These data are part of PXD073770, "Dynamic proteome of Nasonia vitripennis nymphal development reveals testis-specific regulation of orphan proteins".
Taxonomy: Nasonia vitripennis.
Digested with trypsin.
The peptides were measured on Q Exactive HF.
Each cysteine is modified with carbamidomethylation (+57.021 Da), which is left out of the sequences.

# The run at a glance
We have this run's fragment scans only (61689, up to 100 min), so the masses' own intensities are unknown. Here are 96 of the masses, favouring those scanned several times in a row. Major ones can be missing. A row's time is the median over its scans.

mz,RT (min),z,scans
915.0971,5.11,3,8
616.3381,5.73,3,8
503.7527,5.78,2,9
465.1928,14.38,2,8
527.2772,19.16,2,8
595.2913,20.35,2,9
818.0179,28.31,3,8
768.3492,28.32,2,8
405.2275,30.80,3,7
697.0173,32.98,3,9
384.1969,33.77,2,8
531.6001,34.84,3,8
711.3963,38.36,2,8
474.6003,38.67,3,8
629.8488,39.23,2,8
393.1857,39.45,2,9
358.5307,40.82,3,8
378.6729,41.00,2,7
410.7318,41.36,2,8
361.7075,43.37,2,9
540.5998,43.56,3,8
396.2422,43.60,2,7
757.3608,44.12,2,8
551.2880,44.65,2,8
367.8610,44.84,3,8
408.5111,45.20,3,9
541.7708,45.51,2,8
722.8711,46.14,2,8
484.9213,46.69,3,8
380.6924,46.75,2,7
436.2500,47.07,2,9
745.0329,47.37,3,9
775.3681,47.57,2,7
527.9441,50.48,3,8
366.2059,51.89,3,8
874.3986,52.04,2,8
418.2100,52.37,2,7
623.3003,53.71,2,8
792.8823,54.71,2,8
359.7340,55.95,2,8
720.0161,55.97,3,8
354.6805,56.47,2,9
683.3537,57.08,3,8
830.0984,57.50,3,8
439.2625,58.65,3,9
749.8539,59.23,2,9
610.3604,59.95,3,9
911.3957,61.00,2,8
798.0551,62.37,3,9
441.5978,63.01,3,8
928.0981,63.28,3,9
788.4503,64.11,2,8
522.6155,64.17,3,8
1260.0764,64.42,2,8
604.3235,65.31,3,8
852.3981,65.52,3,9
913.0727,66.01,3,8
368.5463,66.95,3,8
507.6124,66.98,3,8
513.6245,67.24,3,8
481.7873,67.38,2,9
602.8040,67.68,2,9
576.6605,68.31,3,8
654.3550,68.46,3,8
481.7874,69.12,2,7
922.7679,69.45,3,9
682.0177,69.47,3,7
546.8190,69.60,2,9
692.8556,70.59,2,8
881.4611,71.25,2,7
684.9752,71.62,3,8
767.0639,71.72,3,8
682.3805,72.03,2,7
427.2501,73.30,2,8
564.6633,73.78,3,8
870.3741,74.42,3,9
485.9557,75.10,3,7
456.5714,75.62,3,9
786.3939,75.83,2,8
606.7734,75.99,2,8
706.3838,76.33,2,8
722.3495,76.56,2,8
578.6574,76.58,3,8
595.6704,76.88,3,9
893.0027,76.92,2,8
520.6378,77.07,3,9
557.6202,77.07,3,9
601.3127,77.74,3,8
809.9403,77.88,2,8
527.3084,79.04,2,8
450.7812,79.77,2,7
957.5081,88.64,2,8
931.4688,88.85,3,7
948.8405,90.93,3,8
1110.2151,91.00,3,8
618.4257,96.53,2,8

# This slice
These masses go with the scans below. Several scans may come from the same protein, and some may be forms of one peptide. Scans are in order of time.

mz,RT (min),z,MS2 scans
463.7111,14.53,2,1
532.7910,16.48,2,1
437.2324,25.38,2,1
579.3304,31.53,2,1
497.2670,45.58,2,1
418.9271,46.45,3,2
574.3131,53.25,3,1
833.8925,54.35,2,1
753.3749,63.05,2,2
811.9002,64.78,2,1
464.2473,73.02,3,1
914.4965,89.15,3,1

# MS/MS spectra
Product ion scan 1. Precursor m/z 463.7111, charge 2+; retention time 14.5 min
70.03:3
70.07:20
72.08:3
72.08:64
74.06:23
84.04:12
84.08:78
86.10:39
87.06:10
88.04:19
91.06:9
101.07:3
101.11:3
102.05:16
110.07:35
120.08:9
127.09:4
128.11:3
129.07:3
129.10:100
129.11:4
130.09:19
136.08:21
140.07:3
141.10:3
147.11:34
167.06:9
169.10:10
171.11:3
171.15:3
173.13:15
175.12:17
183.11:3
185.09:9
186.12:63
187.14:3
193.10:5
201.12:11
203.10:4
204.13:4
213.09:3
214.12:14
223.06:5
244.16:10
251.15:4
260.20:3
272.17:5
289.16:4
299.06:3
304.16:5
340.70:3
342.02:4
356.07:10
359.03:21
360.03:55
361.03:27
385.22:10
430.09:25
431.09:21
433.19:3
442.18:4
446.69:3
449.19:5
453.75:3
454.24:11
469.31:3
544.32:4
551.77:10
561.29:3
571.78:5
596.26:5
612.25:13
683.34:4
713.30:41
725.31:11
Fragment ions:
175.12 → y1 +R
449.19 → y3 +NC
612.25 → y4 +Y
713.30 → y5 +T
214.12 → b2 +NV
87.06 → a1
186.12 → a2
72.08 → Imm-V
74.06 → Imm-T
129.11 → Imm-R
136.08 → Imm-Y
Top hit: NVTYNCR
Probability: 40%
Alternatives: something unlisted [60%]

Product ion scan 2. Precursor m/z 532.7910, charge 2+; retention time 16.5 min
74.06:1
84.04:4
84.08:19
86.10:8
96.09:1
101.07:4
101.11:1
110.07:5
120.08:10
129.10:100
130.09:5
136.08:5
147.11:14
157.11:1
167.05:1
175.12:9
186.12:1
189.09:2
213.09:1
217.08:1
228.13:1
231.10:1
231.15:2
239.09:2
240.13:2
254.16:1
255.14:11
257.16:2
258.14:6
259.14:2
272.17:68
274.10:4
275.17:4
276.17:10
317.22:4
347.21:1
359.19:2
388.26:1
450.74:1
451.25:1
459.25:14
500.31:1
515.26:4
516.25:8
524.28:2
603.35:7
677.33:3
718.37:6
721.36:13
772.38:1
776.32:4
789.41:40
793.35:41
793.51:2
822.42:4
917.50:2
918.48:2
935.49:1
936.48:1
Fragment ions:
147.11 → y1 +K
275.17 → y2 +Q
388.26 → y3 +L
603.35 → y5 +SQ
718.37 → y6 +D
789.41 → y7 +A
917.50 → y8 +K
459.25 → y8^2
276.17 → b2 +FK
347.21 → b3 +A
677.33 → b6 +DSQ
129.10 → y1-H2O
130.09 → y1-NH3
257.16 → y2-H2O
258.14 → y2-NH3
772.38 → y7-NH3
450.74 → y8-NH3^2
259.14 → b2-NH3
524.28 → precursor-NH3^2
274.10 → int. ADS
84.04 → Imm-Q-NH3
84.08 → Imm-K-NH3
86.10 → Imm-L/I
101.07 → Imm-Q
101.11 → Imm-K
120.08 → Imm-F
Top hit: FKADSQLQK
Probability: 99%
Alternatives: n/a

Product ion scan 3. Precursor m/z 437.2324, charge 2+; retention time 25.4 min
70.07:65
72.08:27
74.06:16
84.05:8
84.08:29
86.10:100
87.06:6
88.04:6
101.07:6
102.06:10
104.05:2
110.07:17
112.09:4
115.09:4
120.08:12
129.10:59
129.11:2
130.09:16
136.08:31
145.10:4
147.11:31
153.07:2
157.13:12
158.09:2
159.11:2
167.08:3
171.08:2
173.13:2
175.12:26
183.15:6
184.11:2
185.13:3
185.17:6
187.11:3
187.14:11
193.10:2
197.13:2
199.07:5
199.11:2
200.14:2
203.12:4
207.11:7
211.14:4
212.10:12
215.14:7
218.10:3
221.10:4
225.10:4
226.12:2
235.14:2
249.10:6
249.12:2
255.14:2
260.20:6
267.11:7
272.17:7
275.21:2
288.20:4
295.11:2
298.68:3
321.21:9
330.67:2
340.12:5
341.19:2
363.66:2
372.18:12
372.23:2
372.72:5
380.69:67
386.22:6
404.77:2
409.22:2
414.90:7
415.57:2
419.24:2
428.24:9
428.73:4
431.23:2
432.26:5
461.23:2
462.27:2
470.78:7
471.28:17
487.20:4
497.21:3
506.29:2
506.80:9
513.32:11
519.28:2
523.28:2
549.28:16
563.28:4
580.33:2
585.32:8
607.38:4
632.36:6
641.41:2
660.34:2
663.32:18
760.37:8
Fragment ions:
175.12 → y1 +R
272.17 → y2 +P
386.22 → y3 +N
549.28 → y4 +Y
663.32 → y5 +N
760.37 → y6 +P
380.69 → y6^2
211.14 → b2 +IP
158.09 → y1-NH3
255.14 → y2-NH3
372.18 → y6-NH3^2
183.15 → a2
184.11 → int. PN-CO
212.10 → int. PN
70.07 → Imm-P
86.10 → Imm-L/I
87.06 → Imm-N
112.09 → Imm-R-NH3
129.11 → Imm-R
136.08 → Imm-Y
Top hit: IPNYNPR
Probability: 99%
Alternatives: n/a

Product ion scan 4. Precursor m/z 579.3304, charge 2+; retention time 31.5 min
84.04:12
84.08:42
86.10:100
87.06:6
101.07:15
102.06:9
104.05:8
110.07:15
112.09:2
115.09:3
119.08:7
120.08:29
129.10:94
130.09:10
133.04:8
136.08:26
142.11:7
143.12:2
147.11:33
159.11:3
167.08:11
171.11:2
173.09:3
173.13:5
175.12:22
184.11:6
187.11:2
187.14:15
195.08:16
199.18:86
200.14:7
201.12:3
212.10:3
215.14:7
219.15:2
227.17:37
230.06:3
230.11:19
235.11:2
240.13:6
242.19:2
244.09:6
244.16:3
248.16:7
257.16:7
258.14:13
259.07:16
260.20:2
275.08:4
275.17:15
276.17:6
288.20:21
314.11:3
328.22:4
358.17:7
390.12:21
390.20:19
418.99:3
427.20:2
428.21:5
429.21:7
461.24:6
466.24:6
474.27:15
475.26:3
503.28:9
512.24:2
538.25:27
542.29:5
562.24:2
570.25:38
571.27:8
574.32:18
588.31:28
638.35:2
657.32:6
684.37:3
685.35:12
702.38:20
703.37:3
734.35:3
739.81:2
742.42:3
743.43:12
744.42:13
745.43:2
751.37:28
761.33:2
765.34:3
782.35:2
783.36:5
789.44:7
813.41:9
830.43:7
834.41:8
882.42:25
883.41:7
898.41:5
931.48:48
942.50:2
Fragment ions:
147.11 → y1 +K
275.17 → y2 +Q
390.20 → y3 +D
503.28 → y4 +I
574.32 → y5 +A
702.38 → y6 +Q
830.43 → y7 +Q
931.48 → y8 +T
466.24 → y8^2
227.17 → b2 +LI
328.22 → b3 +T
129.10 → y1-H2O
130.09 → y1-NH3
257.16 → y2-H2O
258.14 → y2-NH3
684.37 → y6-H2O
685.35 → y6-NH3
813.41 → y7-NH3
638.35 → b6-NH3
199.18 → a2
358.17 → int. TQQ
428.21 → int. QAID
429.21 → int. TQQA
84.04 → Imm-Q-NH3
84.08 → Imm-K-NH3
86.10 → Imm-L/I
101.07 → Imm-Q
Top hit: LITQQAIDQK
Probability: 99%
Alternatives: n/a
Probable co-eluting peptide: QM[Oxidation]MYNGELR, 2+, precursor 579.26. Ions: y1 175.12, y2 288.20, y4 474.27, y5 588.31, y6 751.37, y7 882.42

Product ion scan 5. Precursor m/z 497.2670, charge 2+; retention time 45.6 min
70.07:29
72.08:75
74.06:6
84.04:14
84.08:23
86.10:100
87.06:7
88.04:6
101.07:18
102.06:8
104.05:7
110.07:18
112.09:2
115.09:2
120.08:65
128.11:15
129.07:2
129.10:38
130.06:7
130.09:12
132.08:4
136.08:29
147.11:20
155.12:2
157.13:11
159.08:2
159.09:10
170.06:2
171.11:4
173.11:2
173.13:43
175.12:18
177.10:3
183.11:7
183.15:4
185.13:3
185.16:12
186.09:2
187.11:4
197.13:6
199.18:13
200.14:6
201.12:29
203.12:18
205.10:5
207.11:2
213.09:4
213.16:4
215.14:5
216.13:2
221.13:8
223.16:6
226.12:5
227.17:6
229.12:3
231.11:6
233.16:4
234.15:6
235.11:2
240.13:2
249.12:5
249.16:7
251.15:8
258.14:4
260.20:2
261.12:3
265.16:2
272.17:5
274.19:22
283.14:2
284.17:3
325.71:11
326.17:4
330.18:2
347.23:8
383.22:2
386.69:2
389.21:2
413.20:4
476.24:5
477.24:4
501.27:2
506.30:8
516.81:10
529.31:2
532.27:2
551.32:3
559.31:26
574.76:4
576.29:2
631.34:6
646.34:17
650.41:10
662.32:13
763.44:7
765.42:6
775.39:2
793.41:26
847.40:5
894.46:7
Fragment ions:
147.11 → y1 +K
234.15 → y2 +S
347.23 → y3 +L
559.31 → y5 +PD
646.34 → y6 +S
793.41 → y7 +F
894.46 → y8 +T
201.12 → b2 +VT
532.27 → b5 +FSP
129.10 → y1-H2O
130.09 → y1-NH3
216.13 → y2-H2O
775.39 → y7-H2O
183.11 → b2-H2O
330.18 → b3-H2O
173.13 → a2
207.11 → int. FS-CO
213.09 → int. PD
221.13 → int. TF-CO
229.12 → int. DL
231.11 → int. TF-H2O
235.11 → int. FS
249.12 → int. TF
326.17 → int. PDL
413.20 → int. SPDL
70.07 → Imm-P
72.08 → Imm-V
74.06 → Imm-T
84.08 → Imm-K-NH3
86.10 → Imm-L/I
88.04 → Imm-D
120.08 → Imm-F
Top hit: VTFSPDLSK
Probability: 99%
Alternatives: n/a

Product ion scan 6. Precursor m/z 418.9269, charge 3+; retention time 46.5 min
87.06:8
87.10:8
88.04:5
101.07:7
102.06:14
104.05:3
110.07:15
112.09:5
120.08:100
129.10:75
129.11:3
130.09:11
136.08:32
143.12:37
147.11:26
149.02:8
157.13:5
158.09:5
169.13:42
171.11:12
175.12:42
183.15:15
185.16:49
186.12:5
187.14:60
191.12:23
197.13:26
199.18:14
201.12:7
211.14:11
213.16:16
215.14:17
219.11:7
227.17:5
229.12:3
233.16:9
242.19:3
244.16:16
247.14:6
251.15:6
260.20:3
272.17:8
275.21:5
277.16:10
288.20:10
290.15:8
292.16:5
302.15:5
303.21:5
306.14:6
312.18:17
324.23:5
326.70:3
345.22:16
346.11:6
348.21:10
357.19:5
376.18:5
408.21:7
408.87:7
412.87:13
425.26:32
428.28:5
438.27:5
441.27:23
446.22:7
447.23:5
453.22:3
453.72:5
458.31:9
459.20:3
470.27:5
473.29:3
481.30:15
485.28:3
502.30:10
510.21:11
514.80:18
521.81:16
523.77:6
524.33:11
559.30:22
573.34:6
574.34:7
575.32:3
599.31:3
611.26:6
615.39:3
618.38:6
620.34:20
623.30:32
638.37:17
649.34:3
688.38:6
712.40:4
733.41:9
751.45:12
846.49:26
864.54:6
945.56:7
Fragment ions:
147.11 → y1 +K
275.21 → y2 +K
618.38 → y5 +TEL
733.41 → y6 +D
846.49 → y7 +I
945.56 → y8 +V
473.29 → y8^2
521.81 → y9^2 +P
348.21 → y9^3
213.16 → b2 +IV
129.10 → y1-H2O
130.09 → y1-NH3
185.16 → a2
88.04 → Imm-D
102.06 → Imm-E
Top hit: IVPVIDTELKK
Probability: 90%
Alternatives: n/a
Probable co-eluting peptide: RAELEQALGIR, 3+, precursor 419.24. Ions: y1 175.12, y2 288.20, y3 345.22, b3 357.19, y4 458.31, b4 470.27, b5 599.31

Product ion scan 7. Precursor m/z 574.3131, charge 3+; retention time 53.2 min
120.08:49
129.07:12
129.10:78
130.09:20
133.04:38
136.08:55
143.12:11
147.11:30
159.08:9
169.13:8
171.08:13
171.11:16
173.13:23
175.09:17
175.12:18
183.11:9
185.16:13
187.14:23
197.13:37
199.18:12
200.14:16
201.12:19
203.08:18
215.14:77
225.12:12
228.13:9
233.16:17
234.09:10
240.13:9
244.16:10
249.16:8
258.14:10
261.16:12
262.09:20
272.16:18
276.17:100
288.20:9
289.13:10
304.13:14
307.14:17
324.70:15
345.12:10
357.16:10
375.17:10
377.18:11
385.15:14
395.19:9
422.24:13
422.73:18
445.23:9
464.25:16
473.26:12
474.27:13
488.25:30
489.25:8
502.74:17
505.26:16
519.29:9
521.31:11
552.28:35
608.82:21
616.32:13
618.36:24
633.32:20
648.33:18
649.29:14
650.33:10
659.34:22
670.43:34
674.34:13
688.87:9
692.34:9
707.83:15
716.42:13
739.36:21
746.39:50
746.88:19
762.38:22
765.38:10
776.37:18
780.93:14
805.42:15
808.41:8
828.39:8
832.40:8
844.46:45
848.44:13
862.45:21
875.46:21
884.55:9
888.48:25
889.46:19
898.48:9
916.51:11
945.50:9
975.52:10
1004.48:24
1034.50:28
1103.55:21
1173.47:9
Fragment ions:
147.11 → y1 +K
505.26 → y5
633.32 → y6 +Q
746.39 → y7 +L
916.51 → y9 +GI
805.42 → b6
862.45 → b7 +G
975.52 → b8 +I
129.10 → y1-H2O
130.09 → y1-NH3
200.14 → y2-H2O
201.12 → y2-NH3
898.48 → y9-H2O
659.34 → b5-NH3
136.08 → Imm-Y
Top hit: RKDYLEGILQAESAK
Probability: 90%
Alternatives: n/a

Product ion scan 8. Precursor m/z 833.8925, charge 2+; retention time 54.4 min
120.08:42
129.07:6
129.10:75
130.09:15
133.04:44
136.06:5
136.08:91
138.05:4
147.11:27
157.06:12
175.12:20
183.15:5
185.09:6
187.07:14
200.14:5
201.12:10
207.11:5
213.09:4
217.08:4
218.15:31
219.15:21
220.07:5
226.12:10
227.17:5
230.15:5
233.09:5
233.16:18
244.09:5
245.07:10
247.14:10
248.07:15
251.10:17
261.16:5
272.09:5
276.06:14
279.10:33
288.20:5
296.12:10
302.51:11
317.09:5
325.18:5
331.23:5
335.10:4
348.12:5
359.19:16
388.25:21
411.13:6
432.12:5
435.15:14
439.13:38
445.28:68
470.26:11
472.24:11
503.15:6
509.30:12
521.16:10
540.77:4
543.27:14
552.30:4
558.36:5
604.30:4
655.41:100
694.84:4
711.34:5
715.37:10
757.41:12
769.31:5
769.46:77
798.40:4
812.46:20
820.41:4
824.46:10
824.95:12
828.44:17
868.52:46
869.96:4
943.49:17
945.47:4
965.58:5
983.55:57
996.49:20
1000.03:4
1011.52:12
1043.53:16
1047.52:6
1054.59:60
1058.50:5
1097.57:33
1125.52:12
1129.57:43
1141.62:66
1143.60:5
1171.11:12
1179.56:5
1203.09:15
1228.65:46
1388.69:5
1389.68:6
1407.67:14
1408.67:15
Fragment ions:
147.11 → y1 +K
218.15 → y2 +A
331.23 → y3 +I
388.25 → y4 +G
445.28 → y5 +G
558.36 → y6 +I
655.41 → y7 +P
769.46 → y8 +N
868.52 → y9 +V
983.55 → y10 +D
1054.59 → y11 +A
1141.62 → y12 +S
1228.65 → y13 +S
1388.69 → y14 +C
694.84 → y14^2
279.10 → b2 +YD
439.13 → b3 +C
129.10 → y1-H2O
130.09 → y1-NH3
200.14 → y2-H2O
201.12 → y2-NH3
251.10 → a2
411.13 → a3
187.07 → int. AD
220.07 → int. CS-CO
248.07 → int. CS
276.06 → int. DC
317.09 → int. CSS-H2O
325.18 → int. NPI
335.10 → int. CSS
509.30 → int. PIGGIA
133.04 → Imm-C(cam)
136.08 → Imm-Y
Top hit: YDCSSADVNPIGGIAK
Probability: 99%
Alternatives: n/a

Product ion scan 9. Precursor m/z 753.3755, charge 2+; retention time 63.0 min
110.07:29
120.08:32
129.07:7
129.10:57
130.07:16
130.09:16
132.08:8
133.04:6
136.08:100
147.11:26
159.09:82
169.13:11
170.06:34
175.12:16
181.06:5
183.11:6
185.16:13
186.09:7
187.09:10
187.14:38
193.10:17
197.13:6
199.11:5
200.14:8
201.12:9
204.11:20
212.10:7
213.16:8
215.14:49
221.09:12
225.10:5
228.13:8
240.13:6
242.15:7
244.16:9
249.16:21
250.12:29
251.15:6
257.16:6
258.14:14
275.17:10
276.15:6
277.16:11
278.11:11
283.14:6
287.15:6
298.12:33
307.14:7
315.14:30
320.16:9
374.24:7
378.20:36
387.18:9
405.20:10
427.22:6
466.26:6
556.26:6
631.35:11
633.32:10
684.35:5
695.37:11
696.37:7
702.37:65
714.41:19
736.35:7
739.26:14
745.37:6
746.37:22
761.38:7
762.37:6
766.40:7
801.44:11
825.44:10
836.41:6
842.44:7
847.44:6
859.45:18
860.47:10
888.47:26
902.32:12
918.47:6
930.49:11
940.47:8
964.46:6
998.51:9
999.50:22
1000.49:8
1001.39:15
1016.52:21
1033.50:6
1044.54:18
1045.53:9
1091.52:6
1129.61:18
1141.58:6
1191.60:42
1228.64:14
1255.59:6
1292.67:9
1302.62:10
Fragment ions:
147.11 → y1 +K
275.17 → y2 +Q
374.24 → y3 +V
631.35 → y5 +EQ
746.37 → y6 +D
859.45 → y7 +I
930.49 → y8 +A
1044.54 → y9 +N
1191.60 → y10 +F
315.14 → b2 +WQ
129.10 → y1-H2O
130.09 → y1-NH3
257.16 → y2-H2O
258.14 → y2-NH3
1302.62 → y11-NH3
298.12 → b2-NH3
287.15 → a2
120.08 → Imm-F
159.09 → Imm-W
Top hit: WQFNAIDEQVQK
Probability: 99%
Alternatives: n/a

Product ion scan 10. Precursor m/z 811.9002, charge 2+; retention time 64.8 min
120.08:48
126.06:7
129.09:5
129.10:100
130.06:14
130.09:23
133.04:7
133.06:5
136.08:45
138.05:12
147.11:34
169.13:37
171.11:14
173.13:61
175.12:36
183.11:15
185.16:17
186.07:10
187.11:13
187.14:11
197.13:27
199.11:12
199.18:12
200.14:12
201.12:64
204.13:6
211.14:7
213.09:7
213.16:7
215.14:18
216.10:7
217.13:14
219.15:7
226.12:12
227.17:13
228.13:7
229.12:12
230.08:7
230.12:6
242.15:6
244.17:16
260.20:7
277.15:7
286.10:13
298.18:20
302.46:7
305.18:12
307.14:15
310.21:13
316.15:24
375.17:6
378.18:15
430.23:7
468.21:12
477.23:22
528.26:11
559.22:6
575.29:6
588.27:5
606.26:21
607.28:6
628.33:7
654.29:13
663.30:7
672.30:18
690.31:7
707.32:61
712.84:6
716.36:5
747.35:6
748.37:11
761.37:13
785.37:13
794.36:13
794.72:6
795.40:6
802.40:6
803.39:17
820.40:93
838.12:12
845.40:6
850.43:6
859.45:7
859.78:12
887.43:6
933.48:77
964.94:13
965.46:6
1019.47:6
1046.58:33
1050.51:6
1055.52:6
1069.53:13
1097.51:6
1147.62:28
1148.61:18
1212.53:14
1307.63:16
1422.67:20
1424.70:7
Fragment ions:
147.11 → y1 +K
305.18 → y3 +SA
477.23 → y5 +GD
606.26 → y6 +E
707.32 → y7 +T
820.40 → y8 +L
933.48 → y9 +I
1046.58 → y10 +L
1147.62 → y11 +T
1307.63 → y12 +C
1422.67 → y13 +D
201.12 → b2 +SL
316.15 → b3 +D
690.31 → b6 +CTL
803.39 → b7 +I
129.10 → y1-H2O
130.09 → y1-NH3
200.14 → y2-H2O
588.27 → y6-H2O
802.40 → y8-H2O
183.11 → b2-H2O
559.22 → b5-H2O
672.30 → b6-H2O
785.37 → b7-H2O
173.13 → a2
187.14 → int. TL-CO
197.13 → int. TL-H2O
199.18 → int. LI-CO
215.14 → int. TL
227.17 → int. LI
229.12 → int. LD
375.17 → int. CTL
133.04 → Imm-C(cam)
Top hit: SLDCTLILTEGDSAK
Probability: 99%
Alternatives: n/a

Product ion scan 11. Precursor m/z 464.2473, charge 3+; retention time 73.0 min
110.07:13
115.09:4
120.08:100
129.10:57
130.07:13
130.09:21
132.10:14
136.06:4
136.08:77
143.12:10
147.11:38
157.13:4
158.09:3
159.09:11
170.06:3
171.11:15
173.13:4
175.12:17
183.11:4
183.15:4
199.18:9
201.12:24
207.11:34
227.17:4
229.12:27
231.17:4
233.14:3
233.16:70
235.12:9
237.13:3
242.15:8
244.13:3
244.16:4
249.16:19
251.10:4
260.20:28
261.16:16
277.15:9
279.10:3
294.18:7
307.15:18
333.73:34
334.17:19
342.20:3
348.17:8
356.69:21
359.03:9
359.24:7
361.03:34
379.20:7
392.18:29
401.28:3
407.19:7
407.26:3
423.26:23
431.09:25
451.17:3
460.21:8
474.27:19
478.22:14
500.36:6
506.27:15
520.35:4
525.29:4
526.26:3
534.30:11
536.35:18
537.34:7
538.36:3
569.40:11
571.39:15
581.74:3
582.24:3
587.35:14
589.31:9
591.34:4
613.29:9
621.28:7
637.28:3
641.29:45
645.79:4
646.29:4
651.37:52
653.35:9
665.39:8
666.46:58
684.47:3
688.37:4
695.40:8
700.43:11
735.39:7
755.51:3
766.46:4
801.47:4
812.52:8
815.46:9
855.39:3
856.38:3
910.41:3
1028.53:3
Fragment ions:
147.11 → y1 +K
260.20 → y2 +I
423.26 → y3 +Y
536.35 → y4 +L
651.37 → y5 +D
1028.53 → y8 +DYV
641.29 → b5
855.39 → b7 +VD
129.10 → y1-H2O
130.09 → y1-NH3
460.21 → b4-H2O
207.11 → a2
613.29 → a5
392.18 → int. DLY
407.19 → int. KDY
120.08 → Imm-F
136.08 → Imm-Y
Top hit: SFKDYVDLYIK
Probability: 99%
Alternatives: n/a
Probable co-eluting peptide: LDLIDIAR, 2+, precursor 464.78. Ions: y1 175.12, b2 229.12, b3 342.20, y3 359.24, y4 474.27, y5 587.35, y6 700.43, y7 815.46

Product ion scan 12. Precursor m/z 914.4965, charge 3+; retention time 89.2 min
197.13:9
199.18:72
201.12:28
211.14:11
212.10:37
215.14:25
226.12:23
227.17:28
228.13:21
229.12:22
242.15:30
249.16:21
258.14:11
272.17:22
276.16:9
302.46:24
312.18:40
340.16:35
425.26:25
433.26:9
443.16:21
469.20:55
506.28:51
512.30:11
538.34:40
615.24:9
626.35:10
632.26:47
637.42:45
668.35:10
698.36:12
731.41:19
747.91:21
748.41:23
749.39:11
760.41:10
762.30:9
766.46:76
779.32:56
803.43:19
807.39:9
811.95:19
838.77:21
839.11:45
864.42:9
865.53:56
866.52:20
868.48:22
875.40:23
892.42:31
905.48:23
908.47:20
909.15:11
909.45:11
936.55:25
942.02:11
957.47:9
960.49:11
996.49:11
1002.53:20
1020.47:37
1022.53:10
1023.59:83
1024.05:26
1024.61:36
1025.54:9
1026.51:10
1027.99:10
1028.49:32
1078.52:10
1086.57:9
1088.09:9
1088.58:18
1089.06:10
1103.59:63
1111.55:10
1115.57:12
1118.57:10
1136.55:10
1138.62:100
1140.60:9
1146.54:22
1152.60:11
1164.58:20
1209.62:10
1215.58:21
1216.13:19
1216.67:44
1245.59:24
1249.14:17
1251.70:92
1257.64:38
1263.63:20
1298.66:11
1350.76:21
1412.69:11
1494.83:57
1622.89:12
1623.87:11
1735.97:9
Fragment ions:
276.16 → y2 +EK
760.41 → y6
1002.53 → y8 +EL
1103.59 → y9 +T
1216.67 → y10 +L
1022.53 → y17^2
1115.57 → y18^2 +W
512.30 → b5
1298.66 → b11
1412.69 → b12 +N
258.14 → y2-H2O
1086.57 → y9-NH3
908.47 → precursor-H2O^3
Top hit: TPLSLWKEDLDNLLTELNKIEEK
Probability: 85%
Alternatives: TLPSLWKEDLDNLLTELNKIEEK [5%]
Probable co-eluting peptide: IIPNQEYFLQGSVLDSAVEVLLHR, 3+, precursor 914.16. Ions: b2 227.17, y3 425.26, y4 538.34, y8 936.55, y9 1023.59, y10 1138.62, y11 1251.70, y12 1350.76

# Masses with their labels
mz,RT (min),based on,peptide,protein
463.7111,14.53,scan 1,NVTYNCR (only a guess),"Glutamine-dependent NAD(+) synthetase (A0A7M7LJE2), if the peptide is right"
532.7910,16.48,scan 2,FKADSQLQK,DNA topoisomerase 2 (A0A7M7QZ82)
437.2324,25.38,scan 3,IPNYNPR,DNA topoisomerase 2 (A0A7M7QZ82)
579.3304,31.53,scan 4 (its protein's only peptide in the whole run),LITQQAIDQK,Protein MON2 homolog (A0A7M7G5R5) (rests on one peptide)
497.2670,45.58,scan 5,VTFSPDLSK,DNA topoisomerase 2 (A0A7M7QZ82)
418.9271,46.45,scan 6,IVPVIDTELKK,DNA topoisomerase 2 (A0A7M7QZ82)
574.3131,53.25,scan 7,RKDYLEGILQAESAK,DNA topoisomerase 2 (A0A7M7QZ82)
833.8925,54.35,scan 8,YDCSSADVNPIGGIAK,Glutamine-dependent NAD(+) synthetase (A0A7M7LJE2)
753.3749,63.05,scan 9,WQFNAIDEQVQK,Glutamine-dependent NAD(+) synthetase (A0A7M7LJE2)
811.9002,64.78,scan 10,SLDCTLILTEGDSAK,DNA topoisomerase 2 (A0A7M7QZ82)
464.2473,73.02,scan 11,SFKDYVDLYIK,DNA topoisomerase 2 (A0A7M7QZ82)
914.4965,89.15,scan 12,TPLSLWKEDLDNLLTELNKIEEK,DNA topoisomerase 2 (A0A7M7QZ82)

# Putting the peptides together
- Scans 2, 3, 5, 6, 7, 10, 11 and 12: 8 peptides of DNA topoisomerase 2 (A0A7M7QZ82). These scans cover residues 240-248, 289-299, 440-448, 475-489, 887-893, 1056-1070, 1186-1208 and 1236-1246 of its 1545 residues.
- Scans 8 and 9: 2 peptides of Glutamine-dependent NAD(+) synthetase (A0A7M7LJE2). These scans cover residues 537-552 and 689-700 of its 740 residues. Scan 1 may belong here too.